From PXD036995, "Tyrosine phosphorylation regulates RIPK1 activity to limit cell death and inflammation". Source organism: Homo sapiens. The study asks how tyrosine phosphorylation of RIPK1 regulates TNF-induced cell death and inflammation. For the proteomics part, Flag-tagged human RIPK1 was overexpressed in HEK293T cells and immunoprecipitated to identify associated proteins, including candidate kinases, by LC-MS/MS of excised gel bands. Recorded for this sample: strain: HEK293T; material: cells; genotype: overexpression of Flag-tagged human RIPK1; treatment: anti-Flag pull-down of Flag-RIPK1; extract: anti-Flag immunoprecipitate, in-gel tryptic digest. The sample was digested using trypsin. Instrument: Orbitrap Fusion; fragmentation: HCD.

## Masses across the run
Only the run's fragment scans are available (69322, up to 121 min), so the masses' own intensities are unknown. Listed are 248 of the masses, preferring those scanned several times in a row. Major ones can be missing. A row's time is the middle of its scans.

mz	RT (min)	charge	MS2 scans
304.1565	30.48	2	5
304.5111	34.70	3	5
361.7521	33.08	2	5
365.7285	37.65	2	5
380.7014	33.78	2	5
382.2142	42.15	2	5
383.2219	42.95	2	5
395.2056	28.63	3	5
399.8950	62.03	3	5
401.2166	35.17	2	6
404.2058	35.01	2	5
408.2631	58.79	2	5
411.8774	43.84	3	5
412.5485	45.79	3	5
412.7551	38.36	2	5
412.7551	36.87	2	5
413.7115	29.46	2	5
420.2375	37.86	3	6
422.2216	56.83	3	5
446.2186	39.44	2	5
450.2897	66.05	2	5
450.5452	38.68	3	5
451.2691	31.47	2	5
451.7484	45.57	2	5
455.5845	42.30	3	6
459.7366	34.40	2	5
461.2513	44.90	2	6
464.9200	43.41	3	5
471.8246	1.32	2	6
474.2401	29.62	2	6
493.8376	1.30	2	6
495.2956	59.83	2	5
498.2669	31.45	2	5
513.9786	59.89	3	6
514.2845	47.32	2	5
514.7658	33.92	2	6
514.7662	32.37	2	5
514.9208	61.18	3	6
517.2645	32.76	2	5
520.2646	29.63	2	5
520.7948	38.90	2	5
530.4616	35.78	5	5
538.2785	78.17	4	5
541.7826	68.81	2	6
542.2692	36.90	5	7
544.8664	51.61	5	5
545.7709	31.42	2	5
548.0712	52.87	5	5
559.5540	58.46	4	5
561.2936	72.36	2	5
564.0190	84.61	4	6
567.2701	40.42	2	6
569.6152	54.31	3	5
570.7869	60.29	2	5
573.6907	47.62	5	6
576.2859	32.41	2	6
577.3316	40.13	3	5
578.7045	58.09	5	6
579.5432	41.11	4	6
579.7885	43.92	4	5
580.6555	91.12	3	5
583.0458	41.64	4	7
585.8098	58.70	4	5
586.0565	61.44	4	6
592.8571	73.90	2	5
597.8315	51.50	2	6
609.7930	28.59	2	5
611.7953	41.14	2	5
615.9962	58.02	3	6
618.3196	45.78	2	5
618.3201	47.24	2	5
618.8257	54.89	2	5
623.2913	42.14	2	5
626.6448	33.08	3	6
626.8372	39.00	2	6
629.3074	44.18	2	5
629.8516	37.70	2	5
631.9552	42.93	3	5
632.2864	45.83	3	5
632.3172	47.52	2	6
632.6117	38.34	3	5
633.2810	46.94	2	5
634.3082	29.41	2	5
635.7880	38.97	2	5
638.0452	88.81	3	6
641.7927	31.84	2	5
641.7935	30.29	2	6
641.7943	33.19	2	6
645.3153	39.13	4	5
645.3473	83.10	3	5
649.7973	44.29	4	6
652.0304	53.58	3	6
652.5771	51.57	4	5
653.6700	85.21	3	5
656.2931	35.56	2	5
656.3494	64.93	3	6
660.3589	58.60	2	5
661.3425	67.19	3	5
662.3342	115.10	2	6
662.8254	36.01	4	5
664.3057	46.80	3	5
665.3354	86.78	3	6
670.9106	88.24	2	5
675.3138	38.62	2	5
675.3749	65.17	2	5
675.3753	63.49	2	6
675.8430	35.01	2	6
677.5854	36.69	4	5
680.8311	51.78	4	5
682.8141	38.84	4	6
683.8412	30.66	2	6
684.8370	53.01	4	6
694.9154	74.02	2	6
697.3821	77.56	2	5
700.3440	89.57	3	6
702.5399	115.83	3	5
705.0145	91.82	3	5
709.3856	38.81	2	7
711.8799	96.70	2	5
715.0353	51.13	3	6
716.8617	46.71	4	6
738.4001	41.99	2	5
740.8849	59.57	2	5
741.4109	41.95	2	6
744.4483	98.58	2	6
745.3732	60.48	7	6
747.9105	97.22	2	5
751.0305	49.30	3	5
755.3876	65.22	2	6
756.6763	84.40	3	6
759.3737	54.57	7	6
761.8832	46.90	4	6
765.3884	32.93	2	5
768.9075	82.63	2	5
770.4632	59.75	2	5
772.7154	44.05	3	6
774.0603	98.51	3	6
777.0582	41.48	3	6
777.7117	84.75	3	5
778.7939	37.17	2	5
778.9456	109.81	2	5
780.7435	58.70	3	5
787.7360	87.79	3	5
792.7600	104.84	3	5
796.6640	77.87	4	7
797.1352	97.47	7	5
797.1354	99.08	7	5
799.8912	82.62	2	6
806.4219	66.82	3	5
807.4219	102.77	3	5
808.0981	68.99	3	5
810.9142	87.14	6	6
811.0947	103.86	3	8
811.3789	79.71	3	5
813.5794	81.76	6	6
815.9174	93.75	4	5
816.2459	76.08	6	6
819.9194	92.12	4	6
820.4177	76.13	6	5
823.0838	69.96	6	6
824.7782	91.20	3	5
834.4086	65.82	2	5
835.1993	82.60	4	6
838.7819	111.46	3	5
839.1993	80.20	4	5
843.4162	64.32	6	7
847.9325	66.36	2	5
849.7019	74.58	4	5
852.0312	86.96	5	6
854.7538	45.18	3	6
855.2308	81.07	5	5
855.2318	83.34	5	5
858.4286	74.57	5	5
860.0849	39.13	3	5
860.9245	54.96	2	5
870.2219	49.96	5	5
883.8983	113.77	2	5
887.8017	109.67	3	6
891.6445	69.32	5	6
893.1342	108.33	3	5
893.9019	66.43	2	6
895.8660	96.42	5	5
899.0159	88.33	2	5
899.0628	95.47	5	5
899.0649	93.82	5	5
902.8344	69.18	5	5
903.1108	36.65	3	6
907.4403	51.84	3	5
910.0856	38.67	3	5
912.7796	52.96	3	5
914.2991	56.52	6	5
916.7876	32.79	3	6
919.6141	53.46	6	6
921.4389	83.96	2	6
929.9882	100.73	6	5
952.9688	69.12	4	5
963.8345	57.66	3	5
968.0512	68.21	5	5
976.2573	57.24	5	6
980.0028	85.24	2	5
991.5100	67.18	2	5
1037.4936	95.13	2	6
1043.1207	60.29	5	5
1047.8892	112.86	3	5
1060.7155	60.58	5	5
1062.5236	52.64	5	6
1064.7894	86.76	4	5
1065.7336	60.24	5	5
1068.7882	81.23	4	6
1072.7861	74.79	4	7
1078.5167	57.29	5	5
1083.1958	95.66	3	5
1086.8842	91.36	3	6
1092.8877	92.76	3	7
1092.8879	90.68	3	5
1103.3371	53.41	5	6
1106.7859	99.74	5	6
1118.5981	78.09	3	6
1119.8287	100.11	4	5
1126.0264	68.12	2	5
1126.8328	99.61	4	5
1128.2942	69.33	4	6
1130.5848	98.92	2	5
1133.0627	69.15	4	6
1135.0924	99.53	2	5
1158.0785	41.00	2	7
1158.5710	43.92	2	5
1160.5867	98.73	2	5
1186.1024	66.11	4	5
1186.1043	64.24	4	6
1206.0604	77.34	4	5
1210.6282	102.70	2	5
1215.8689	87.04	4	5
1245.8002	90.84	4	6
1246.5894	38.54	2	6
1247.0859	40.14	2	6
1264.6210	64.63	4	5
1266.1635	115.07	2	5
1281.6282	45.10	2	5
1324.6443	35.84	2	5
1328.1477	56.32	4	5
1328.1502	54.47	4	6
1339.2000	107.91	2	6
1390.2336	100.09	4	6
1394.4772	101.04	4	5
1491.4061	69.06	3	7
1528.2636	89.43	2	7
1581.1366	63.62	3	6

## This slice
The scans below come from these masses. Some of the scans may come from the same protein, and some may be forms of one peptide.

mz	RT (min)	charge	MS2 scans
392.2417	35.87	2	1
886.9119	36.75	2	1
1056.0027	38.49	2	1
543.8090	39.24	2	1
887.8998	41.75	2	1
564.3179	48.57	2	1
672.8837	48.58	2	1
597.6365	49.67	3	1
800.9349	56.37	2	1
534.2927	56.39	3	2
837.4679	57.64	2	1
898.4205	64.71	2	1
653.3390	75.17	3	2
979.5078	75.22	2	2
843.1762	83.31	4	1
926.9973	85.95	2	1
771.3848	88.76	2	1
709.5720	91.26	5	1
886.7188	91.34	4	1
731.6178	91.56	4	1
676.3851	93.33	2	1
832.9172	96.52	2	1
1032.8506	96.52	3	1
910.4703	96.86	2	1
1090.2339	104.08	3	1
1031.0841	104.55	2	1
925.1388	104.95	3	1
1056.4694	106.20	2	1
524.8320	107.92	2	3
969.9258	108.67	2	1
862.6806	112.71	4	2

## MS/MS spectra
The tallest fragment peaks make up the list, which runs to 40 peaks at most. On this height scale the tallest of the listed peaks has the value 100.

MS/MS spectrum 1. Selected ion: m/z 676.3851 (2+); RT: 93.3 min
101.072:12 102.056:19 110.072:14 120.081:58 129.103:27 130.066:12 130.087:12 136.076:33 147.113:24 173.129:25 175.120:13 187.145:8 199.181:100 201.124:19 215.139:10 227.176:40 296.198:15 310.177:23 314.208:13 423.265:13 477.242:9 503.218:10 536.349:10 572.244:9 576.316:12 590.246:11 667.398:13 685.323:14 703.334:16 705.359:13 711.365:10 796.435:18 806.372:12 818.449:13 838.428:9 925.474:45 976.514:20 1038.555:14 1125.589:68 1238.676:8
Best candidate: LLSIEEMLIYK (99%)
Source protein: Fucose-1-phosphate guanylyltransferase (FPGT, O14772)
Annotated peaks:
101.072 12 n/a
102.056 19 immonium E
110.072 14 n/a
120.081 58 n/a
129.103 27 y1-H2O
130.066 12 n/a
130.087 12 y1-NH3
136.076 33 immonium Y
147.113 24 y1
173.129 25 internal LS-CO
175.120 13 n/a
187.145 8 n/a
199.181 100 a2
201.124 19 internal LS
215.139 10 n/a
227.176 40 b2
296.198 15 b3-H2O
310.177 23 y2
314.208 13 b3
423.265 13 y3
477.242 9 n/a
503.218 10 internal IEEM
536.349 10 y4
572.244 9 n/a
576.316 12 n/a
590.246 11 n/a
667.398 13 y5
685.323 14 n/a
703.334 16 n/a
705.359 13 n/a
711.365 10 n/a
796.435 18 y6
806.372 12 n/a
818.449 13 n/a
838.428 9 n/a
925.474 45 y7
976.514 20 n/a
1038.555 14 y8
1125.589 68 y9
1238.676 8 y10

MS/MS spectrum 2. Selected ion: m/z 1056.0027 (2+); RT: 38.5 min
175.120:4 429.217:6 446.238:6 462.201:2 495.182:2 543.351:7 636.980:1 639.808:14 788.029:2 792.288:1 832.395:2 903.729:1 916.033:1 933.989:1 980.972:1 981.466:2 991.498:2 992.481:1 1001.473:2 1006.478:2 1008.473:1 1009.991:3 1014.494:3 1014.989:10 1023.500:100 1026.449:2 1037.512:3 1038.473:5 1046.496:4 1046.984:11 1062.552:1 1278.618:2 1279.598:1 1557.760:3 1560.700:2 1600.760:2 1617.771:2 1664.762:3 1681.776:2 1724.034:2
Best candidate: not identified

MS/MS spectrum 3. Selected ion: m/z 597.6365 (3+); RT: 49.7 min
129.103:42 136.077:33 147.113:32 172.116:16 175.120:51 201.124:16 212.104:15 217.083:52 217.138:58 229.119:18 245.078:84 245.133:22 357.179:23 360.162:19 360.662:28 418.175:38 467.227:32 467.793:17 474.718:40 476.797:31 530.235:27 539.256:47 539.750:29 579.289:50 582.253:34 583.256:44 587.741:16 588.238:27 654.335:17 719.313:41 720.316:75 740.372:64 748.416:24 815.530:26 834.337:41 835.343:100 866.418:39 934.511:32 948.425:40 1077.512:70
Best candidate: MILENIPNPDHEVNR (90%)
Source protein: N-alpha-acetyltransferase 35, NatC auxiliary subunit (NAA35, Q5VZE5)
Annotated peaks:
129.103 42 n/a
136.077 33 n/a
147.113 32 n/a
172.116 16 n/a
175.120 51 y1
201.124 16 n/a
212.104 15 n/a
217.083 52 n/a
217.138 58 a2
229.119 18 n/a
245.078 84 n/a
245.133 22 b2
357.179 23 internal LEN
360.162 19 n/a
360.662 28 n/a
418.175 38 n/a
467.227 32 n/a
467.793 17 n/a
474.718 40 n/a
476.797 31 n/a
530.235 27 n/a
539.256 47 y9²⁺
539.750 29 n/a
579.289 50 n/a
582.253 34 n/a
583.256 44 n/a
587.741 16 n/a
588.238 27 n/a
654.335 17 y5
719.313 41 n/a
720.316 75 n/a
740.372 64 n/a
748.416 24 n/a
815.530 26 n/a
834.337 41 n/a
835.343 100 n/a
866.418 39 y7
934.511 32 n/a
948.425 40 n/a
1077.512 70 y9

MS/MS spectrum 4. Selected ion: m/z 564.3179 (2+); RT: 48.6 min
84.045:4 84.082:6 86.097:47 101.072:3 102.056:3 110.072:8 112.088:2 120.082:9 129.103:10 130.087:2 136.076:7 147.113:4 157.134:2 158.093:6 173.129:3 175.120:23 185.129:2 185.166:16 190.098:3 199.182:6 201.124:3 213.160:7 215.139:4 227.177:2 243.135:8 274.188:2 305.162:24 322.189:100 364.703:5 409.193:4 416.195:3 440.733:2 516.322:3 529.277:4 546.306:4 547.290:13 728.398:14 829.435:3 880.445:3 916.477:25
Best candidate: no reliable match

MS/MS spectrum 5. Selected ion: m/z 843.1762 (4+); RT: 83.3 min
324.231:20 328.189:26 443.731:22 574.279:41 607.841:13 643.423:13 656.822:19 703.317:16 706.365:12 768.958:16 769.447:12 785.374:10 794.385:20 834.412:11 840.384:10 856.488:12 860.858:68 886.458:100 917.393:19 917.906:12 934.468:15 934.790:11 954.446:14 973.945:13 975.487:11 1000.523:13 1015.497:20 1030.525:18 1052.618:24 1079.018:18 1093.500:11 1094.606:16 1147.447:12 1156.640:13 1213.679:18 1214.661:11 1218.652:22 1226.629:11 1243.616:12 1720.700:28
Best candidate: DLVLQHLVTGHPLLIPYDEDFNHEPC[+57.0215]QR[+14.0157] (35%) / something unlisted (65%)
Source protein: Actin maturation protease (ACTMAP, Q5BKX5), if the peptide is right
Annotated peaks:
324.231 20 internal PLL
328.189 26 b3
443.731 22 n/a
574.279 41 y4
607.841 13 n/a
643.423 13 n/a
656.822 19 n/a
703.317 16 y5
706.365 12 n/a
768.958 16 b14²⁺
769.447 12 n/a
785.374 10 n/a
794.385 20 n/a
834.412 11 n/a
840.384 10 y6
856.488 12 n/a
860.858 68 y13²⁺
886.458 100 n/a
917.393 19 y14²⁺
917.906 12 n/a
934.468 15 y23³⁺
934.790 11 n/a
954.446 14 n/a
973.945 13 y15²⁺
975.487 11 n/a
1000.523 13 n/a
1015.497 20 n/a
1030.525 18 n/a
1052.618 24 n/a
1079.018 18 y17²⁺
1093.500 11 n/a
1094.606 16 n/a
1147.447 12 n/a
1156.640 13 n/a
1213.679 18 b11
1214.661 11 n/a
1218.652 22 n/a
1226.629 11 n/a
1243.616 12 n/a
1720.700 28 y13

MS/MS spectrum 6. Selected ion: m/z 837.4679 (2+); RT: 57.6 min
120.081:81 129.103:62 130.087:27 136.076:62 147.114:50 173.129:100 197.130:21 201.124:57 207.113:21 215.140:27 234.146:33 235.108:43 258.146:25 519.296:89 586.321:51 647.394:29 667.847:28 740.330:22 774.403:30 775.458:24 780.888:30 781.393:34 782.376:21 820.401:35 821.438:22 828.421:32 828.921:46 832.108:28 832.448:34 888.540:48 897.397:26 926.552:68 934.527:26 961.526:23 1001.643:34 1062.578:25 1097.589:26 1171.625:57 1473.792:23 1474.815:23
Best candidate: TVEDDLLLQKPFQK (90%)
Source protein: Protein FRA10AC1 (FRA10AC1, Q70Z53)
Annotated peaks:
120.081 81 immonium F
129.103 62 y1-H2O
130.087 27 y1-NH3
136.076 62 n/a
147.114 50 y1
173.129 100 a2
197.130 21 n/a
201.124 57 b2
207.113 21 n/a
215.140 27 n/a
234.146 33 n/a
235.108 43 n/a
258.146 25 y2-NH3
519.296 89 y4
586.321 51 n/a
647.394 29 y5
667.847 28 n/a
740.330 22 n/a
774.403 30 n/a
775.458 24 y6
780.888 30 n/a
781.393 34 n/a
782.376 21 n/a
820.401 35 n/a
821.438 22 n/a
828.421 32 n/a
828.921 46 n/a
832.108 28 n/a
832.448 34 n/a
888.540 48 y7
897.397 26 n/a
926.552 68 n/a
934.527 26 n/a
961.526 23 n/a
1001.643 34 n/a
1062.578 25 n/a
1097.589 26 n/a
1171.625 57 n/a
1473.792 23 y12
1474.815 23 n/a

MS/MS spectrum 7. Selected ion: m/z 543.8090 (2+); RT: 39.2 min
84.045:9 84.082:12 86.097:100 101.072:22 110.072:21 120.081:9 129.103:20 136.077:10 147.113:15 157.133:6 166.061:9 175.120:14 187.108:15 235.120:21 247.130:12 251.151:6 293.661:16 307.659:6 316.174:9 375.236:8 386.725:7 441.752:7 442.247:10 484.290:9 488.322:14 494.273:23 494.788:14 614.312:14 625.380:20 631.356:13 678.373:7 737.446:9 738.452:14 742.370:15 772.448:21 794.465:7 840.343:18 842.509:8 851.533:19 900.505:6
Best candidate: VSQFHLLSR (99%)
Source protein: tRNA wybutosine-synthesizing protein 4 (LCMT2, O60294)
Annotated peaks:
84.045 9 immonium Q-NH3
84.082 12 n/a
86.097 100 immonium L/I
101.072 22 immonium Q
110.072 21 immonium H
120.081 9 immonium F
129.103 20 n/a
136.077 10 n/a
147.113 15 n/a
157.133 6 n/a
166.061 9 n/a
175.120 14 y1
187.108 15 b2
235.120 21 n/a
247.130 12 n/a
251.151 6 internal HL
293.661 16 n/a
307.659 6 n/a
316.174 9 n/a
375.236 8 y3
386.725 7 y6²⁺
441.752 7 y7-H2O²⁺
442.247 10 y7-NH3²⁺
484.290 9 n/a
488.322 14 y4
494.273 23 y8²⁺
494.788 14 n/a
614.312 14 n/a
625.380 20 y5
631.356 13 n/a
678.373 7 n/a
737.446 9 n/a
738.452 14 n/a
742.370 15 n/a
772.448 21 y6
794.465 7 n/a
840.343 18 n/a
842.509 8 n/a
851.533 19 n/a
900.505 6 y7

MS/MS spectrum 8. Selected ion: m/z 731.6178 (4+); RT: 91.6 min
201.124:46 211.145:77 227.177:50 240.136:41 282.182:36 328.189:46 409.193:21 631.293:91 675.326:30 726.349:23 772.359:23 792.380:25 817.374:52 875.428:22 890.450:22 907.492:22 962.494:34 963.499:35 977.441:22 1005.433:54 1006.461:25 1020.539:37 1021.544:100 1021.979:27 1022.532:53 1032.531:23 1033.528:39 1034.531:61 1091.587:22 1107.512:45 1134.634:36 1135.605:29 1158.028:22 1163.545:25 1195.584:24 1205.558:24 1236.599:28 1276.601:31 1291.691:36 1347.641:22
Best candidate: LLPLATTGDGNC[+57.0215]LLHAASLGMWGFHDR (90%)
Source protein: OTU domain-containing protein 7B (OTUD7B, Q6GQQ9) (or a close relative)
Annotated peaks:
201.124 46 n/a
211.145 77 n/a
227.177 50 b2
240.136 41 n/a
282.182 36 internal PLA
328.189 46 n/a
409.193 21 y6²⁺
631.293 91 y5
675.326 30 n/a
726.349 23 n/a
772.359 23 y21³⁺
792.380 25 n/a
817.374 52 y6
875.428 22 n/a
890.450 22 n/a
907.492 22 n/a
962.494 34 n/a
963.499 35 n/a
977.441 22 n/a
1005.433 54 y8
1006.461 25 n/a
1020.539 37 n/a
1021.544 100 n/a
1021.979 27 n/a
1022.532 53 n/a
1032.531 23 n/a
1033.528 39 n/a
1034.531 61 n/a
1091.587 22 n/a
1107.512 45 y20²⁺
1134.634 36 n/a
1135.605 29 n/a
1158.028 22 y21²⁺
1163.545 25 n/a
1195.584 24 b12-H2O
1205.558 24 y10
1236.599 28 n/a
1276.601 31 y11
1291.691 36 n/a
1347.641 22 y12

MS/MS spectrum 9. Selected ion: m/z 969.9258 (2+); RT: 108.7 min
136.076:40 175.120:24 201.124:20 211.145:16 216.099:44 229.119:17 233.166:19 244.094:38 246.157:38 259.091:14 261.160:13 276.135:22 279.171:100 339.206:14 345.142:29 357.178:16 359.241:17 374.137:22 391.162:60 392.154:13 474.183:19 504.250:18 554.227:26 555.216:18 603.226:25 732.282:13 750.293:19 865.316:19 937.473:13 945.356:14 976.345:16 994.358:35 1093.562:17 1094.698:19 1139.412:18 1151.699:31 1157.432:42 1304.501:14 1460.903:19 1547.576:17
Best candidate: SQEEEFDEYFQDLFL (99%)
Source protein: Protein FRA10AC1 (FRA10AC1, Q70Z53)
Annotated peaks:
136.076 40 immonium Y
175.120 24 n/a
201.124 20 internal DL-CO
211.145 16 n/a
216.099 44 b2
229.119 17 internal DL
233.166 19 n/a
244.094 38 internal QD
246.157 38 n/a
259.091 14 internal EE
261.160 13 y2-H2O
276.135 22 internal FQ
279.171 100 y2
339.206 14 n/a
345.142 29 b3
357.178 16 internal QDL
359.241 17 n/a
374.137 22 n/a
391.162 60 internal FQD
392.154 13 n/a
474.183 19 b4
504.250 18 internal FQDL
554.227 26 internal YFQD
555.216 18 n/a
603.226 25 b5
732.282 13 b6-H2O
750.293 19 b6
865.316 19 b7
937.473 13 n/a
945.356 14 n/a
976.345 16 b8-H2O
994.358 35 b8
1093.562 17 n/a
1094.698 19 n/a
1139.412 18 b9-H2O
1151.699 31 n/a
1157.432 42 b9
1304.501 14 b10
1460.903 19 n/a
1547.576 17 b12

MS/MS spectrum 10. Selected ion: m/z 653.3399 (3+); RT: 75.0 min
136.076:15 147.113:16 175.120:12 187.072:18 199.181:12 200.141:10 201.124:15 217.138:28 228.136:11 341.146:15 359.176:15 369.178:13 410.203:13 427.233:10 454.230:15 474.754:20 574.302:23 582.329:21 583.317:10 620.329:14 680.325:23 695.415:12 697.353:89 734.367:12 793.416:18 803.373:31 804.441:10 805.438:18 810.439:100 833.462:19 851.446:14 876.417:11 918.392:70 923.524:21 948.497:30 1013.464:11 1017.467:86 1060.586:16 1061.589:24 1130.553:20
Best candidate: QLAGGPC[+57.0215]VGGLPPYATFPR (90%)
Source protein: OTU domain-containing protein 7B (OTUD7B, Q6GQQ9)
Annotated peaks:
136.076 15 immonium Y
147.113 16 n/a
175.120 12 y1
187.072 18 n/a
199.181 12 n/a
200.141 10 n/a
201.124 15 n/a
217.138 28 n/a
228.136 11 n/a
341.146 15 n/a
359.176 15 n/a
369.178 13 n/a
410.203 13 b5-NH3
427.233 10 b5
454.230 15 n/a
474.754 20 y8²⁺
574.302 23 y5-NH3
582.329 21 n/a
583.317 10 n/a
620.329 14 n/a
680.325 23 n/a
695.415 12 n/a
697.353 89 n/a
734.367 12 n/a
793.416 18 n/a
803.373 31 n/a
804.441 10 n/a
805.438 18 n/a
810.439 100 n/a
833.462 19 n/a
851.446 14 y7
876.417 11 n/a
918.392 70 n/a
923.524 21 n/a
948.497 30 y8
1013.464 11 n/a
1017.467 86 n/a
1060.586 16 n/a
1061.589 24 y9
1130.553 20 n/a

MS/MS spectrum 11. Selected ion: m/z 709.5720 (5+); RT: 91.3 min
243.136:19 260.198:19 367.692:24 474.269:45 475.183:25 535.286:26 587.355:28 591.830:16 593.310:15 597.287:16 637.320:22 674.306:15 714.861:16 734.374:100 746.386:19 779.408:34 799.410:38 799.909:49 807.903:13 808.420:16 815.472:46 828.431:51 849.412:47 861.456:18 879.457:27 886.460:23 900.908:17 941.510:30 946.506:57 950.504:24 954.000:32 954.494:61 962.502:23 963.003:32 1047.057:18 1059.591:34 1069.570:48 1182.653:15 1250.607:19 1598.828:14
Best candidate: FDKPGFTALAHPSSLTIGTTHGVFVLDPFDDLK (90%)
Source protein: Fucose-1-phosphate guanylyltransferase (FPGT, O14772)
Annotated peaks:
243.136 19 n/a
260.198 19 y2
367.692 24 y6²⁺
474.269 45 n/a
475.183 25 internal DPFD
535.286 26 n/a
587.355 28 n/a
591.830 16 n/a
593.310 15 b11²⁺
597.287 16 n/a
637.320 22 y5
674.306 15 n/a
714.861 16 n/a
734.374 100 y6
746.386 19 b22³⁺
779.408 34 b23³⁺
799.410 38 n/a
799.909 49 n/a
807.903 13 n/a
808.420 16 n/a
815.472 46 n/a
828.431 51 b24³⁺
849.412 47 y7
861.456 18 b25³⁺
879.457 27 n/a
886.460 23 n/a
900.908 17 n/a
941.510 30 n/a
946.506 57 n/a
950.504 24 n/a
954.000 32 n/a
954.494 61 n/a
962.502 23 n/a
963.003 32 b19-NH3²⁺
1047.057 18 n/a
1059.591 34 n/a
1069.570 48 n/a
1182.653 15 n/a
1250.607 19 n/a
1598.828 14 n/a

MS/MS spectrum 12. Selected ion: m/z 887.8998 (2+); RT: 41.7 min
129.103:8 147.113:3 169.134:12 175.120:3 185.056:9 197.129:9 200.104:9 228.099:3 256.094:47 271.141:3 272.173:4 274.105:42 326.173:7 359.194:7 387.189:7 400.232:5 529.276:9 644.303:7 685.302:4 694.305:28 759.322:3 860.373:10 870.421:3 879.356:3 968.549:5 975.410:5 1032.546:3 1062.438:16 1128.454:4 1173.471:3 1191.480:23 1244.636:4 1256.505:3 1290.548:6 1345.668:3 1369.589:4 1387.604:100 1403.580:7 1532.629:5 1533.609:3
Best candidate: no peptide assigned

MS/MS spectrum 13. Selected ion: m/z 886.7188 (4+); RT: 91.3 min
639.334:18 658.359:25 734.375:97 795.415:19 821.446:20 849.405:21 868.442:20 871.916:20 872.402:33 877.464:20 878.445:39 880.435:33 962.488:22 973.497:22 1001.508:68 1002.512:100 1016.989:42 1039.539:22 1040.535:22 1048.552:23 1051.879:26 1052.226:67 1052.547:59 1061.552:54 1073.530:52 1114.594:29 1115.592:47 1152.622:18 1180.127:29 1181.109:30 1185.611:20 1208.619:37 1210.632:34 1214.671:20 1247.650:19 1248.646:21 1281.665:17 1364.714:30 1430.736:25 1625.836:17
Best candidate: FDKPGFTALAHPSSLTIGTTHGVFVLDPFDDLK (90%)
Source protein: Fucose-1-phosphate guanylyltransferase (FPGT, O14772)
Annotated peaks:
639.334 18 n/a
658.359 25 n/a
734.375 97 y6
795.415 19 n/a
821.446 20 n/a
849.405 21 y7
868.442 20 n/a
871.916 20 n/a
872.402 33 n/a
877.464 20 n/a
878.445 39 n/a
880.435 33 n/a
962.488 22 y8
973.497 22 n/a
1001.508 68 n/a
1002.512 100 n/a
1016.989 42 n/a
1039.539 22 n/a
1040.535 22 n/a
1048.552 23 b10
1051.879 26 y30³⁺
1052.226 67 n/a
1052.547 59 n/a
1061.552 54 y9
1073.530 52 n/a
1114.594 29 n/a
1115.592 47 n/a
1152.622 18 n/a
1180.127 29 y22²⁺
1181.109 30 n/a
1185.611 20 b11
1208.619 37 y10
1210.632 34 n/a
1214.671 20 n/a
1247.650 19 n/a
1248.646 21 y23²⁺
1281.665 17 n/a
1364.714 30 y12
1430.736 25 n/a
1625.836 17 n/a

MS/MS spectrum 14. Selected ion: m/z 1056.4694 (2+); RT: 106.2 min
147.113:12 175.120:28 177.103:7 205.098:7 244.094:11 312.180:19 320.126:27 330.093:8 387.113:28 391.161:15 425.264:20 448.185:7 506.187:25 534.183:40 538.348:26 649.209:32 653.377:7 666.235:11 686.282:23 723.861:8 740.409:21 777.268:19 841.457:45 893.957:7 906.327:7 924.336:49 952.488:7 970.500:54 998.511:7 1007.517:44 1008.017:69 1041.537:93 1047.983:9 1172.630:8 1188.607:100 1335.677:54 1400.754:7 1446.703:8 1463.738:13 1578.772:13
Best candidate: C[+39.9949]WGFDQFFAETSDILHR (75%) / something unlisted (25%)
Source protein: Serine/threonine-protein kinase TBK1 (TBK1, Q9UHD2), if the peptide is right
Annotated peaks:
147.113 12 n/a
175.120 28 y1
177.103 7 internal GF-CO
205.098 7 internal GF
244.094 11 internal DQ
312.180 19 y2
320.126 27 internal GFD
330.093 8 b2
387.113 28 b3
391.161 15 internal FDQ
425.264 20 y3
448.185 7 internal GFDQ
506.187 25 a4
534.183 40 b4
538.348 26 y4
649.209 32 b5
653.377 7 y5
666.235 11 n/a
686.282 23 n/a
723.861 8 y12-NH3²⁺
740.409 21 y6
777.268 19 b6
841.457 45 y7
893.957 7 n/a
906.327 7 b7-H2O
924.336 49 b7
952.488 7 y8-H2O
970.500 54 y8
998.511 7 n/a
1007.517 44 n/a
1008.017 69 n/a
1041.537 93 y9
1047.983 9 n/a
1172.630 8 n/a
1188.607 100 y10
1335.677 54 y11
1400.754 7 n/a
1446.703 8 y12-NH3
1463.738 13 y12
1578.772 13 y13

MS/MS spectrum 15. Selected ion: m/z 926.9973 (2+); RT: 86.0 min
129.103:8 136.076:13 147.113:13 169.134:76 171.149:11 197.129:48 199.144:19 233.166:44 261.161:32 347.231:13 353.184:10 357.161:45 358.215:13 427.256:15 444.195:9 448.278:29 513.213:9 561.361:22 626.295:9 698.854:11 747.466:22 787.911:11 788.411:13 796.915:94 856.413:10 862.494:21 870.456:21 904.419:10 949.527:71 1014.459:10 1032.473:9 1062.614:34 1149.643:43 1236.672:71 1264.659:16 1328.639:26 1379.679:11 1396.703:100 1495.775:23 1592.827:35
Best candidate: IFPVC[+57.0215]SSLSDSVITSLK (99%)
Source protein: Fucose-1-phosphate guanylyltransferase (FPGT, O14772)
Annotated peaks:
129.103 8 y1-H2O
136.076 13 n/a
147.113 13 y1
169.134 76 internal PV-CO
171.149 11 n/a
197.129 48 internal PV
199.144 19 n/a
233.166 44 a2
261.161 32 b2
347.231 13 y3
353.184 10 n/a
357.161 45 internal PVC[+57.0215]
358.215 13 b3
427.256 15 n/a
444.195 9 internal PVC[+57.0215]S
448.278 29 y4
513.213 9 n/a
561.361 22 y5
626.295 9 n/a
698.854 11 y13²⁺
747.466 22 y7
787.911 11 y15-H2O²⁺
788.411 13 y15-NH3²⁺
796.915 94 y15²⁺
856.413 10 n/a
862.494 21 y8
870.456 21 y16²⁺
904.419 10 n/a
949.527 71 y9
1014.459 10 n/a
1032.473 9 n/a
1062.614 34 y10
1149.643 43 y11
1236.672 71 y12
1264.659 16 n/a
1328.639 26 n/a
1379.679 11 y13-NH3
1396.703 100 y13
1495.775 23 y14
1592.827 35 y15

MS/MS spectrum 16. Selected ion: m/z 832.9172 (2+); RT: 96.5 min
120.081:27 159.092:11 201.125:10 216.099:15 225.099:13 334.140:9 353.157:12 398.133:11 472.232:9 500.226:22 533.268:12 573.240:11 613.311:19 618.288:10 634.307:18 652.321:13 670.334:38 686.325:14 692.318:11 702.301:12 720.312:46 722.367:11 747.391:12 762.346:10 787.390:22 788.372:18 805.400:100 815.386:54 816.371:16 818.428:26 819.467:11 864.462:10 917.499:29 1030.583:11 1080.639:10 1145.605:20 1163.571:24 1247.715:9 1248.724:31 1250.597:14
Best candidate: GEFWDIVAITAADEK (99%)
Source protein: Fucose-1-phosphate guanylyltransferase (FPGT, O14772) (or a close relative)
Annotated peaks:
120.081 27 immonium F
159.092 11 immonium W
201.125 10 n/a
216.099 15 n/a
225.099 13 n/a
334.140 9 b3
353.157 12 n/a
398.133 11 n/a
472.232 9 n/a
500.226 22 n/a
533.268 12 n/a
573.240 11 n/a
613.311 19 n/a
618.288 10 n/a
634.307 18 y6
652.321 13 n/a
670.334 38 n/a
686.325 14 n/a
692.318 11 n/a
702.301 12 n/a
720.312 46 n/a
722.367 11 n/a
747.391 12 y7
762.346 10 n/a
787.390 22 n/a
788.372 18 n/a
805.400 100 n/a
815.386 54 n/a
816.371 16 n/a
818.428 26 y8
819.467 11 n/a
864.462 10 n/a
917.499 29 y9
1030.583 11 y10
1080.639 10 n/a
1145.605 20 y11
1163.571 24 n/a
1247.715 9 n/a
1248.724 31 n/a
1250.597 14 n/a

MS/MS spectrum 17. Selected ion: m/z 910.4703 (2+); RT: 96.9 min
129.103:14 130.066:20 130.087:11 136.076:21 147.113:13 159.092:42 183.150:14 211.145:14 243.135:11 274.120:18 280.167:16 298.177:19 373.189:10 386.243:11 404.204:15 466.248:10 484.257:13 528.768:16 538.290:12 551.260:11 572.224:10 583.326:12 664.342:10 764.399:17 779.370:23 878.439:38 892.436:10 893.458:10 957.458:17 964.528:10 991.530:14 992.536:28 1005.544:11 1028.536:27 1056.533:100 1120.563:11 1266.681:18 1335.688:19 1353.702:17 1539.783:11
Best candidate: LRM[+15.9949]EPQWVPISWVY (90%)
Source protein: Protein PALS2 (PALS2, Q9NZW5)
Annotated peaks:
129.103 14 n/a
130.066 20 n/a
130.087 11 n/a
136.076 21 immonium Y
147.113 13 n/a
159.092 42 immonium W
183.150 14 n/a
211.145 14 n/a
243.135 11 n/a
274.120 18 n/a
280.167 16 internal PIS-H2O
298.177 19 internal PIS
373.189 10 internal SWV
386.243 11 n/a
404.204 15 n/a
466.248 10 n/a
484.257 13 internal PISW
528.768 16 b8²⁺
538.290 12 n/a
551.260 11 n/a
572.224 10 n/a
583.326 12 internal PISWV
664.342 10 n/a
764.399 17 y6
779.370 23 n/a
878.439 38 n/a
892.436 10 n/a
893.458 10 n/a
957.458 17 b7
964.528 10 n/a
991.530 14 n/a
992.536 28 b8-CH4SO
1005.544 11 n/a
1028.536 27 a8
1056.533 100 b8
1120.563 11 n/a
1266.681 18 b10
1335.688 19 b11-H2O
1353.702 17 b11
1539.783 11 b12

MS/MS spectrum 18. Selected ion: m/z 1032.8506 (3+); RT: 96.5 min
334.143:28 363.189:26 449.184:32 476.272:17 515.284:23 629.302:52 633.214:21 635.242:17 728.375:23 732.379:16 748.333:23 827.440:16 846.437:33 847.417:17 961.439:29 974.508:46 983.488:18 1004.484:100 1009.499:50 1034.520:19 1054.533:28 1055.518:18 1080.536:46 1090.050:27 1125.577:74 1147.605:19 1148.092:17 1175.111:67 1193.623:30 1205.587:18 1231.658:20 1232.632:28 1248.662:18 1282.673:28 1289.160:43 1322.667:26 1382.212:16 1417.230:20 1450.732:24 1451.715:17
Best candidate: GEFWDIVAITAADEKQELAYNQQLSEK (99%)
Source protein: Fucose-1-phosphate guanylyltransferase (FPGT, O14772) (or a close relative)
Annotated peaks:
334.143 28 b3
363.189 26 y3
449.184 32 internal FWD
476.272 17 y4
515.284 23 n/a
629.302 52 n/a
633.214 21 n/a
635.242 17 b5
728.375 23 n/a
732.379 16 y6
748.333 23 b6
827.440 16 n/a
846.437 33 y7
847.417 17 b7
961.439 29 n/a
974.508 46 n/a
983.488 18 n/a
1004.484 100 n/a
1009.499 50 y8
1034.520 19 n/a
1054.533 28 n/a
1055.518 18 n/a
1080.536 46 y9
1090.050 27 y19²⁺
1125.577 74 y20²⁺
1147.605 19 n/a
1148.092 17 n/a
1175.111 67 y21²⁺
1193.623 30 y10
1205.587 18 n/a
1231.658 20 y22²⁺
1232.632 28 n/a
1248.662 18 n/a
1282.673 28 n/a
1289.160 43 y23²⁺
1322.667 26 y11
1382.212 16 y24²⁺
1417.230 20 n/a
1450.732 24 y12
1451.715 17 n/a

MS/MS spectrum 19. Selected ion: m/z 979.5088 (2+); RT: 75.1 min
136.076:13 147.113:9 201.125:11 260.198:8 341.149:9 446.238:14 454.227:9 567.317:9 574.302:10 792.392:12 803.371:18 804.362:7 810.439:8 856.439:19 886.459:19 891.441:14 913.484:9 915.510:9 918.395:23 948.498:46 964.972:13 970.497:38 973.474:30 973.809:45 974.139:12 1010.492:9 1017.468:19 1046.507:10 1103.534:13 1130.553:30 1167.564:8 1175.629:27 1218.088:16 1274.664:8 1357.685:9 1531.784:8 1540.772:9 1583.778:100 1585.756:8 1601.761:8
Best candidate: QLAGGPC[+57.0215]VGGLPPYATFPR (60%) / something unlisted (40%)
Source protein: OTU domain-containing protein 7B (OTUD7B, Q6GQQ9), if the peptide is right
Annotated peaks:
136.076 13 immonium Y
147.113 9 n/a
201.125 11 n/a
260.198 8 n/a
341.149 9 n/a
446.238 14 n/a
454.227 9 n/a
567.317 9 n/a
574.302 10 y5-NH3
792.392 12 n/a
803.371 18 n/a
804.362 7 n/a
810.439 8 n/a
856.439 19 n/a
886.459 19 n/a
891.441 14 n/a
913.484 9 n/a
915.510 9 n/a
918.395 23 n/a
948.498 46 y8
964.972 13 n/a
970.497 38 p-H2O²⁺
973.474 30 n/a
973.809 45 n/a
974.139 12 n/a
1010.492 9 b11
1017.468 19 n/a
1046.507 10 n/a
1103.534 13 n/a
1130.553 30 n/a
1167.564 8 n/a
1175.629 27 y11
1218.088 16 n/a
1274.664 8 n/a
1357.685 9 n/a
1531.784 8 y14
1540.772 9 n/a
1583.778 100 n/a
1585.756 8 n/a
1601.761 8 n/a

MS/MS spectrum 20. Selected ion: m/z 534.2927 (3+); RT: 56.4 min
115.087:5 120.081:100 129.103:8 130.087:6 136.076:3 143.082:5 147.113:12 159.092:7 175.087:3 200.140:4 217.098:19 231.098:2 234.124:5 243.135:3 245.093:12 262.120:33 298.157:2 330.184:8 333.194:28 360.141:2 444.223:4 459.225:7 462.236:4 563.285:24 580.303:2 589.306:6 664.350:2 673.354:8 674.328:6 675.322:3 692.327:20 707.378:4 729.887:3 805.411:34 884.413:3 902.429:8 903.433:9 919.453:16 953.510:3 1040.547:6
Best candidate: AALPAHSFVC[+57.0215]SLSLK (99%)
Source protein: Fucose-1-phosphate guanylyltransferase (FPGT, O14772)
Annotated peaks:
115.087 5 a2
120.081 100 immonium F
129.103 8 y1-H2O
130.087 6 y1-NH3
136.076 3 n/a
143.082 5 b2
147.113 12 y1
159.092 7 n/a
175.087 3 n/a
200.140 4 n/a
217.098 19 n/a
231.098 2 n/a
234.124 5 n/a
243.135 3 n/a
245.093 12 n/a
262.120 33 n/a
298.157 2 n/a
330.184 8 n/a
333.194 28 n/a
360.141 2 n/a
444.223 4 n/a
459.225 7 n/a
462.236 4 n/a
563.285 24 n/a
580.303 2 y10-H2O²⁺
589.306 6 y10²⁺
664.350 2 y12-H2O²⁺
673.354 8 y12²⁺
674.328 6 n/a
675.322 3 n/a
692.327 20 n/a
707.378 4 y6
729.887 3 y13²⁺
805.411 34 n/a
884.413 3 n/a
902.429 8 n/a
903.433 9 n/a
919.453 16 n/a
953.510 3 y8
1040.547 6 y9
Probably mixed in: FNLETEWK, charge 2, m/z 533.77; its peaks: 262.120: b2, 333.194: y2, 462.236: y3, 563.285: y4, 692.327: y5, 805.411: y6, 919.453: y7

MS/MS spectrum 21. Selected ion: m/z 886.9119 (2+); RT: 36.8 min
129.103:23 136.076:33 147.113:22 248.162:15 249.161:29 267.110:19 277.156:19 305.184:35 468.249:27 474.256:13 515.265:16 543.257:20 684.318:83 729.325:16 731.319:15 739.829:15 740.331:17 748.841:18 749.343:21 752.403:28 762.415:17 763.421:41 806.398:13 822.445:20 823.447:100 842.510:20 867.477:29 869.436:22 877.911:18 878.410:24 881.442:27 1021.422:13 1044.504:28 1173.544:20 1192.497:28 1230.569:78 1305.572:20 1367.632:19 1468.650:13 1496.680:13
Best candidate: YLEHGEYEGNLYGTK (99%)
Source protein: Protein PALS2 (PALS2, Q9NZW5)
Annotated peaks:
129.103 23 y1-H2O
136.076 33 immonium Y
147.113 22 y1
248.162 15 y2
249.161 29 a2
267.110 19 internal EH
277.156 19 b2
305.184 35 y3
468.249 27 y4
474.256 13 n/a
515.265 16 a4
543.257 20 b4
684.318 83 y12²⁺
729.325 16 b6
731.319 15 n/a
739.829 15 y13-H2O²⁺
740.331 17 y13-NH3²⁺
748.841 18 y13²⁺
749.343 21 y13²⁺ M+1
752.403 28 y7
762.415 17 n/a
763.421 41 n/a
806.398 13 n/a
822.445 20 n/a
823.447 100 n/a
842.510 20 n/a
867.477 29 n/a
869.436 22 n/a
877.911 18 p-H2O²⁺
878.410 24 p-NH3²⁺
881.442 27 y8
1021.422 13 b8
1044.504 28 y9
1173.544 20 y10
1192.497 28 b10
1230.569 78 y11
1305.572 20 b11
1367.632 19 y12
1468.650 13 b12
1496.680 13 y13

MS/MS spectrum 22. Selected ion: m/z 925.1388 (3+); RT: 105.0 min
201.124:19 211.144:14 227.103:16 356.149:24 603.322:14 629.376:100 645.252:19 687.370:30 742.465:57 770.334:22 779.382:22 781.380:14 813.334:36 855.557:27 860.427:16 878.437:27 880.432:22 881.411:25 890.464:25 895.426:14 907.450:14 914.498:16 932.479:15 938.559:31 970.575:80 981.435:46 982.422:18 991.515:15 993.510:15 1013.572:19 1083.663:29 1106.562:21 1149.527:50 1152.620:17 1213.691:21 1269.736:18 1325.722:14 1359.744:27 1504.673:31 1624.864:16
Best candidate: AAM[+15.9949]EPEPAPAPAPEEWLDILGNGLLR (85%) / something unlisted (15%)
Source protein: Peptidyl-prolyl cis-trans isomerase FKBP8 (FKBP8, Q14318)
Annotated peaks:
201.124 19 n/a
211.144 14 n/a
227.103 16 internal EP
356.149 24 internal EPE
603.322 14 n/a
629.376 100 y6
645.252 19 b6
687.370 30 n/a
742.465 57 y7
770.334 22 internal PEEWLD
779.382 22 n/a
781.380 14 n/a
813.334 36 b8
855.557 27 y8
860.427 16 n/a
878.437 27 n/a
880.432 22 n/a
881.411 25 n/a
890.464 25 n/a
895.426 14 n/a
907.450 14 n/a
914.498 16 n/a
932.479 15 n/a
938.559 31 n/a
970.575 80 y9
981.435 46 b10
982.422 18 n/a
991.515 15 n/a
993.510 15 n/a
1013.572 19 n/a
1083.663 29 y10
1106.562 21 n/a
1149.527 50 b12
1152.620 17 n/a
1213.691 21 n/a
1269.736 18 y11
1325.722 14 n/a
1359.744 27 n/a
1504.673 31 b15
1624.864 16 y14

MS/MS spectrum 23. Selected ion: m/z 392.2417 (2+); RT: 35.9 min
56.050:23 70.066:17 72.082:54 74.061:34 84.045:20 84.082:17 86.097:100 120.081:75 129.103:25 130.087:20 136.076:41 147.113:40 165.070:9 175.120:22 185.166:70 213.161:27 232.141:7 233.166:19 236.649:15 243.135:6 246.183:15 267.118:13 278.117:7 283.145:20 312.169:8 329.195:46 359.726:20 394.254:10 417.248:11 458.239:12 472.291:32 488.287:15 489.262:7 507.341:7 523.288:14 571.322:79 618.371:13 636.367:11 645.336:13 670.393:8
Best candidate: LVLEPGR (99%)
Source protein: Serine/threonine-protein kinase TBK1 (TBK1, Q9UHD2)
Annotated peaks:
56.050 23 n/a
70.066 17 immonium P
72.082 54 immonium V
74.061 34 n/a
84.045 20 immonium E-H2O
84.082 17 n/a
86.097 100 immonium L/I
120.081 75 n/a
129.103 25 n/a
130.087 20 n/a
136.076 41 n/a
147.113 40 n/a
165.070 9 n/a
175.120 22 y1
185.166 70 a2
213.161 27 b2
232.141 7 y2
233.166 19 n/a
236.649 15 n/a
243.135 6 internal LE
246.183 15 n/a
267.118 13 n/a
278.117 7 n/a
283.145 20 n/a
312.169 8 y3-NH3
329.195 46 y3
359.726 20 n/a
394.254 10 n/a
417.248 11 n/a
458.239 12 y4
472.291 32 n/a
488.287 15 n/a
489.262 7 n/a
507.341 7 n/a
523.288 14 n/a
571.322 79 y5
618.371 13 n/a
636.367 11 n/a
645.336 13 n/a
670.393 8 y6

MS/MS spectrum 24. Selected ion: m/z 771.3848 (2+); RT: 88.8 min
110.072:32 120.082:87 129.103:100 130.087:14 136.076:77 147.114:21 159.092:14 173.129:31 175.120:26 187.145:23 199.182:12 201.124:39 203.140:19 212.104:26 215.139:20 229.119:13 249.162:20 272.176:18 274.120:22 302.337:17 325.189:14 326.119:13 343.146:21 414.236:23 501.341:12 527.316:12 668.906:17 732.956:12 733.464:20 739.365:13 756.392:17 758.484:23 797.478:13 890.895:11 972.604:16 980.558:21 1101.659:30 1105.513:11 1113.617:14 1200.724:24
Best candidate: LTQALDNYEGFSLA (90%)
Source protein: Probable E3 ubiquitin-protein ligase HERC3 (HERC3, Q15034)
Annotated peaks:
110.072 32 n/a
120.082 87 immonium F
129.103 100 n/a
130.087 14 n/a
136.076 77 immonium Y
147.114 21 n/a
159.092 14 n/a
173.129 31 n/a
175.120 26 n/a
187.145 23 a2
199.182 12 n/a
201.124 39 n/a
203.140 19 y2
212.104 26 n/a
215.139 20 b2
229.119 13 n/a
249.162 20 n/a
272.176 18 n/a
274.120 22 n/a
302.337 17 n/a
325.189 14 b3-H2O
326.119 13 n/a
343.146 21 n/a
414.236 23 b4
501.341 12 n/a
527.316 12 b5
668.906 17 n/a
732.956 12 n/a
733.464 20 n/a
739.365 13 b7-NH3
756.392 17 b7
758.484 23 n/a
797.478 13 n/a
890.895 11 n/a
972.604 16 n/a
980.558 21 n/a
1101.659 30 n/a
1105.513 11 b10
1113.617 14 n/a
1200.724 24 n/a
Probably mixed in: NPMVETLGTVLQLK, charge 2, m/z 771.94; its peaks: 147.114: y1, 212.104: b2, 343.146: b3, 501.341: y4, 972.604: y9, 1101.659: y10, 1200.724: y11

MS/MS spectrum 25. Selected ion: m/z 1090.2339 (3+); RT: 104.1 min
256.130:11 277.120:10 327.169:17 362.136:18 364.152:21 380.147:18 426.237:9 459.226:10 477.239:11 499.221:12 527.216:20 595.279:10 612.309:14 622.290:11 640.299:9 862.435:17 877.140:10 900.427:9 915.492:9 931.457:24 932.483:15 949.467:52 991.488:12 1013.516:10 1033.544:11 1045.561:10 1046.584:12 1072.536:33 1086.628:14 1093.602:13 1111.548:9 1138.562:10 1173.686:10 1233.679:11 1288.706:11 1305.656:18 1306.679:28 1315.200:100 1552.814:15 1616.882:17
Best candidate: YSEFLPSMQSAQGLITQVDKLSEDIDLLK (90%)
Source protein: Centromere/kinetochore protein zw10 homolog (ZW10, O43264)
Annotated peaks:
256.130 11 n/a
277.120 10 internal EF
327.169 17 n/a
362.136 18 b3-H2O
364.152 21 internal SEF
380.147 18 b3
426.237 9 n/a
459.226 10 n/a
477.239 11 internal SEFL
499.221 12 a4
527.216 20 b4
595.279 10 n/a
612.309 14 a5
622.290 11 b5-H2O
640.299 9 b5
862.435 17 n/a
877.140 10 n/a
900.427 9 n/a
915.492 9 n/a
931.457 24 n/a
932.483 15 n/a
949.467 52 n/a
991.488 12 n/a
1013.516 10 n/a
1033.544 11 n/a
1045.561 10 n/a
1046.584 12 n/a
1072.536 33 n/a
1086.628 14 n/a
1093.602 13 y20²⁺
1111.548 9 n/a
1138.562 10 n/a
1173.686 10 y10
1233.679 11 n/a
1288.706 11 y11
1305.656 18 n/a
1306.679 28 y24-NH3²⁺
1315.200 100 y24²⁺
1552.814 15 n/a
1616.882 17 y14

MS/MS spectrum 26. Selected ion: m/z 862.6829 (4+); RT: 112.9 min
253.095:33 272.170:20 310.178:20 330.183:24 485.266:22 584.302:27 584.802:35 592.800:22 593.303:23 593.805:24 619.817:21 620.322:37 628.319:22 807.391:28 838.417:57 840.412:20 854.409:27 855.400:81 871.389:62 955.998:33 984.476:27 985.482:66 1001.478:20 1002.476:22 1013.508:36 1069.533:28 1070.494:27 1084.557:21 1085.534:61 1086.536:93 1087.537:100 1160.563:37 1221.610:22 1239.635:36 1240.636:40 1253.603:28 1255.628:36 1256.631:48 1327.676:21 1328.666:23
Best candidate: unknown

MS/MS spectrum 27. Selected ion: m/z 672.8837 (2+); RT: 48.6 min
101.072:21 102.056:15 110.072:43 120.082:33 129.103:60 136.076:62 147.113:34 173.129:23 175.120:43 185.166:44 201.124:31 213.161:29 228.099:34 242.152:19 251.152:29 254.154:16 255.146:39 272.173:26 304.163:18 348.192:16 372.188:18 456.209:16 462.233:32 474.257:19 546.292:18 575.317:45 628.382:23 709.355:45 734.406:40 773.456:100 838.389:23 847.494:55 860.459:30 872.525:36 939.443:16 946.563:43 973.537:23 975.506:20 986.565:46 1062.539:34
Best candidate: GTSLNVVVLNNSK (99%)
Source protein: Fucose-1-phosphate guanylyltransferase (FPGT, O14772)
Annotated peaks:
101.072 21 n/a
102.056 15 n/a
110.072 43 n/a
120.082 33 n/a
129.103 60 y1-H2O
136.076 62 n/a
147.113 34 y1
173.129 23 n/a
175.120 43 n/a
185.166 44 n/a
201.124 31 n/a
213.161 29 n/a
228.099 34 b3-H2O
242.152 19 n/a
251.152 29 n/a
254.154 16 n/a
255.146 39 n/a
272.173 26 n/a
304.163 18 n/a
348.192 16 y3
372.188 18 n/a
456.209 16 b5-NH3
462.233 32 y4
474.257 19 n/a
546.292 18 n/a
575.317 45 y5
628.382 23 n/a
709.355 45 n/a
734.406 40 n/a
773.456 100 y7
838.389 23 n/a
847.494 55 n/a
860.459 30 n/a
872.525 36 y8
939.443 16 n/a
946.563 43 n/a
973.537 23 n/a
975.506 20 n/a
986.565 46 y9
1062.539 34 n/a

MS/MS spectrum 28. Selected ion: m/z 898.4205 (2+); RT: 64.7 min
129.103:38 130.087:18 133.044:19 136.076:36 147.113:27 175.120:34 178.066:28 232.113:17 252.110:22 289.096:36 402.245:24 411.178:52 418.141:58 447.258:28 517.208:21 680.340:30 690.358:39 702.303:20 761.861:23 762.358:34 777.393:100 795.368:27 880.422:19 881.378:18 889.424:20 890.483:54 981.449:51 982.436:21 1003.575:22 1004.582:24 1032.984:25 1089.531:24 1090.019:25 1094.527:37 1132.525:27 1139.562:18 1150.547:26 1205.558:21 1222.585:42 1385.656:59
Best candidate: SWHYQLWDYDQVR (99%)
Source protein: Actin maturation protease (ACTMAP, Q5BKX5)
Annotated peaks:
129.103 38 n/a
130.087 18 n/a
133.044 19 n/a
136.076 36 immonium Y
147.113 27 n/a
175.120 34 y1
178.066 28 n/a
232.113 17 n/a
252.110 22 n/a
289.096 36 n/a
402.245 24 y3
411.178 52 b3
418.141 58 n/a
447.258 28 n/a
517.208 21 n/a
680.340 30 y5
690.358 39 n/a
702.303 20 b5
761.861 23 y11²⁺
762.358 34 y11²⁺ M+1
777.393 100 n/a
795.368 27 y6
880.422 19 n/a
881.378 18 n/a
889.424 20 n/a
890.483 54 n/a
981.449 51 y7
982.436 21 n/a
1003.575 22 n/a
1004.582 24 n/a
1032.984 25 n/a
1089.531 24 n/a
1090.019 25 n/a
1094.527 37 y8
1132.525 27 n/a
1139.562 18 n/a
1150.547 26 n/a
1205.558 21 y9-NH3
1222.585 42 y9
1385.656 59 y10

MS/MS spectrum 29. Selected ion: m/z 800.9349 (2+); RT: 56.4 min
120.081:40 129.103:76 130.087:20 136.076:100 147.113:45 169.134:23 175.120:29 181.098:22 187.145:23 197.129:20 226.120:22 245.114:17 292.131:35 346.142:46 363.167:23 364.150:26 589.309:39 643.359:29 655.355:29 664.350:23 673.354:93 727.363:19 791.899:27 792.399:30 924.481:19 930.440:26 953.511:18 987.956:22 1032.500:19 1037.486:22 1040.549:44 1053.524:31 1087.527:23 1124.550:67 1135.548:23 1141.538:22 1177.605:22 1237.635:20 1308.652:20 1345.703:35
Same neutral mass as scan 20, in a different charge state and at about the same time. Shared peaks include that scan's y1, y8, y9, y10²⁺ and y12²⁺.
Best candidate: AALPAHSFVC[+57.0215]SLSLK (90%)
Source protein: Fucose-1-phosphate guanylyltransferase (FPGT, O14772)
Annotated peaks:
120.081 40 immonium F
129.103 76 y1-H2O
130.087 20 y1-NH3
136.076 100 n/a
147.113 45 y1
169.134 23 n/a
175.120 29 n/a
181.098 22 n/a
187.145 23 n/a
197.129 20 n/a
226.120 22 n/a
245.114 17 n/a
292.131 35 n/a
346.142 46 n/a
363.167 23 n/a
364.150 26 n/a
589.309 39 y10²⁺
643.359 29 n/a
655.355 29 n/a
664.350 23 y12-H2O²⁺
673.354 93 y12²⁺
727.363 19 n/a
791.899 27 n/a
792.399 30 n/a
924.481 19 n/a
930.440 26 n/a
953.511 18 y8
987.956 22 n/a
1032.500 19 n/a
1037.486 22 n/a
1040.549 44 y9
1053.524 31 n/a
1087.527 23 n/a
1124.550 67 n/a
1135.548 23 n/a
1141.538 22 b11
1177.605 22 y10
1237.635 20 n/a
1308.652 20 n/a
1345.703 35 y12

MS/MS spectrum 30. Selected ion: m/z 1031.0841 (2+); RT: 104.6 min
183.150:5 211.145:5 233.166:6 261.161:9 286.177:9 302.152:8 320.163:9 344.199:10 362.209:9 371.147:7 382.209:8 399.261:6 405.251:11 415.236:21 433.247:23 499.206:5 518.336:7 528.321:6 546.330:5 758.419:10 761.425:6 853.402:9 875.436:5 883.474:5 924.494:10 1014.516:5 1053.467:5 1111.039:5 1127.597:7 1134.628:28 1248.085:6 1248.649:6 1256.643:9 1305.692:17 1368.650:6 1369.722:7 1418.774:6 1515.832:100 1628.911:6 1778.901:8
Best candidate: IFTALPLGNPIYQMLELK (99%)
Source protein: Fucose-1-phosphate guanylyltransferase (FPGT, O14772)
Annotated peaks:
183.150 5 internal LP-CO
211.145 5 internal LP
233.166 6 a2
261.161 9 b2
286.177 9 internal TAL
302.152 8 internal FTA-H2O
320.163 9 internal FTA
344.199 10 b3-H2O
362.209 9 b3
371.147 7 n/a
382.209 8 internal PLGN
399.261 6 n/a
405.251 11 a4
415.236 21 b4-H2O
433.247 23 b4
499.206 5 n/a
518.336 7 a5
528.321 6 b5-H2O
546.330 5 b5
758.419 10 y13²⁺
761.425 6 y6
853.402 9 n/a
875.436 5 n/a
883.474 5 n/a
924.494 10 y7
1014.516 5 n/a
1053.467 5 n/a
1111.039 5 n/a
1127.597 7 n/a
1134.628 28 y9
1248.085 6 n/a
1248.649 6 n/a
1256.643 9 n/a
1305.692 17 y11
1368.650 6 n/a
1369.722 7 n/a
1418.774 6 y12
1515.832 100 y13
1628.911 6 y14
1778.901 8 n/a

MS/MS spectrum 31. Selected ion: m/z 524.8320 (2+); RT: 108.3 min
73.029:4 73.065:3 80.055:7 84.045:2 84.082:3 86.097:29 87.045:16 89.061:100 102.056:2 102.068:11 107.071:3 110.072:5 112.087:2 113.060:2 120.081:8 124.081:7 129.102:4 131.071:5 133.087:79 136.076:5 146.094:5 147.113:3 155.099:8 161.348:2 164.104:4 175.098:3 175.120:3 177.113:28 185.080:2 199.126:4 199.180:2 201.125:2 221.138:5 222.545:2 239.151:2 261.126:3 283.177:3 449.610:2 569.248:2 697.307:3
Best candidate: not identified

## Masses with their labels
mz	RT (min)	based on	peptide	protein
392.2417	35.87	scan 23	LVLEPGR	TBK1
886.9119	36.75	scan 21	YLEHGEYEGNLYGTK	PALS2
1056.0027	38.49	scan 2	not assigned	-
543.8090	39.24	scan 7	VSQFHLLSR	LCMT2
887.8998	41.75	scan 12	not assigned	-
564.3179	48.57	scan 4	not assigned	-
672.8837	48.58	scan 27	GTSLNVVVLNNSK	FPGT
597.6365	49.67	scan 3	MILENIPNPDHEVNR	NAA35
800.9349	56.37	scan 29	AALPAHSFVC[+57.0215]SLSLK	FPGT
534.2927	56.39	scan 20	AALPAHSFVC[+57.0215]SLSLK	FPGT
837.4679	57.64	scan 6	TVEDDLLLQKPFQK	FRA10AC1
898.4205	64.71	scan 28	SWHYQLWDYDQVR	ACTMAP
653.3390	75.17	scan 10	QLAGGPC[+57.0215]VGGLPPYATFPR	OTUD7B
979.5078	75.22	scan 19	QLAGGPC[+57.0215]VGGLPPYATFPR (uncertain)	OTUD7B, if the peptide is right
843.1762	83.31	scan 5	DLVLQHLVTGHPLLIPYDEDFNHEPC[+57.0215]QR[+14.0157] (only a guess)	ACTMAP, if the peptide is right
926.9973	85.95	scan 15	IFPVC[+57.0215]SSLSDSVITSLK	FPGT
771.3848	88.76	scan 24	LTQALDNYEGFSLA	HERC3
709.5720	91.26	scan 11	FDKPGFTALAHPSSLTIGTTHGVFVLDPFDDLK	FPGT
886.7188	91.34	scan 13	FDKPGFTALAHPSSLTIGTTHGVFVLDPFDDLK	FPGT
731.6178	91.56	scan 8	LLPLATTGDGNC[+57.0215]LLHAASLGMWGFHDR	OTUD7B (or a close relative)
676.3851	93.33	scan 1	LLSIEEMLIYK	FPGT
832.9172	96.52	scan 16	GEFWDIVAITAADEK	FPGT (or a close relative)
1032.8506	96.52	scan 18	GEFWDIVAITAADEKQELAYNQQLSEK	FPGT (or a close relative)
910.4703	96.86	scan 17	LRM[+15.9949]EPQWVPISWVY	PALS2
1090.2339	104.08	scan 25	YSEFLPSMQSAQGLITQVDKLSEDIDLLK	ZW10
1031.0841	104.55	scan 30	IFTALPLGNPIYQMLELK	FPGT
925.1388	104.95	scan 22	AAM[+15.9949]EPEPAPAPAPEEWLDILGNGLLR	FKBP8
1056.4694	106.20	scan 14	C[+39.9949]WGFDQFFAETSDILHR (uncertain)	TBK1, if the peptide is right
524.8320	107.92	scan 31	probably a PEG-type polymer or detergent, one of a series with steps of C2H4O	-
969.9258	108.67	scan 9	SQEEEFDEYFQDLFL	FRA10AC1
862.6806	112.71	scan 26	not assigned	-

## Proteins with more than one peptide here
- Scans 1, 11, 13, 15, 16, 18, 20, 27, 29 and 30: 8 peptides of Fucose-1-phosphate guanylyltransferase (FPGT, O14772). These scans cover residues 47-73, 143-160, 196-228, 356-368, 458-472, 540-556 and 574-584 of its 607 residues. 2 of the peptides could also come from a close relative.
- Scans 6 and 9: 2 peptides of Protein FRA10AC1 (FRA10AC1, Q70Z53). These scans cover residues 27-40 and 301-315 of its 315 residues.
- Scans 8 and 10: 2 peptides of OTU domain-containing protein 7B (OTUD7B, Q6GQQ9). These scans cover residues 183-209 and 714-732 of its 843 residues. 1 of the peptides could also come from a close relative. Scan 19 may belong here too.
- Scans 17 and 21: 2 peptides of Protein PALS2 (PALS2, Q9NZW5). These scans cover residues 404-418 and 527-540 of its 540 residues.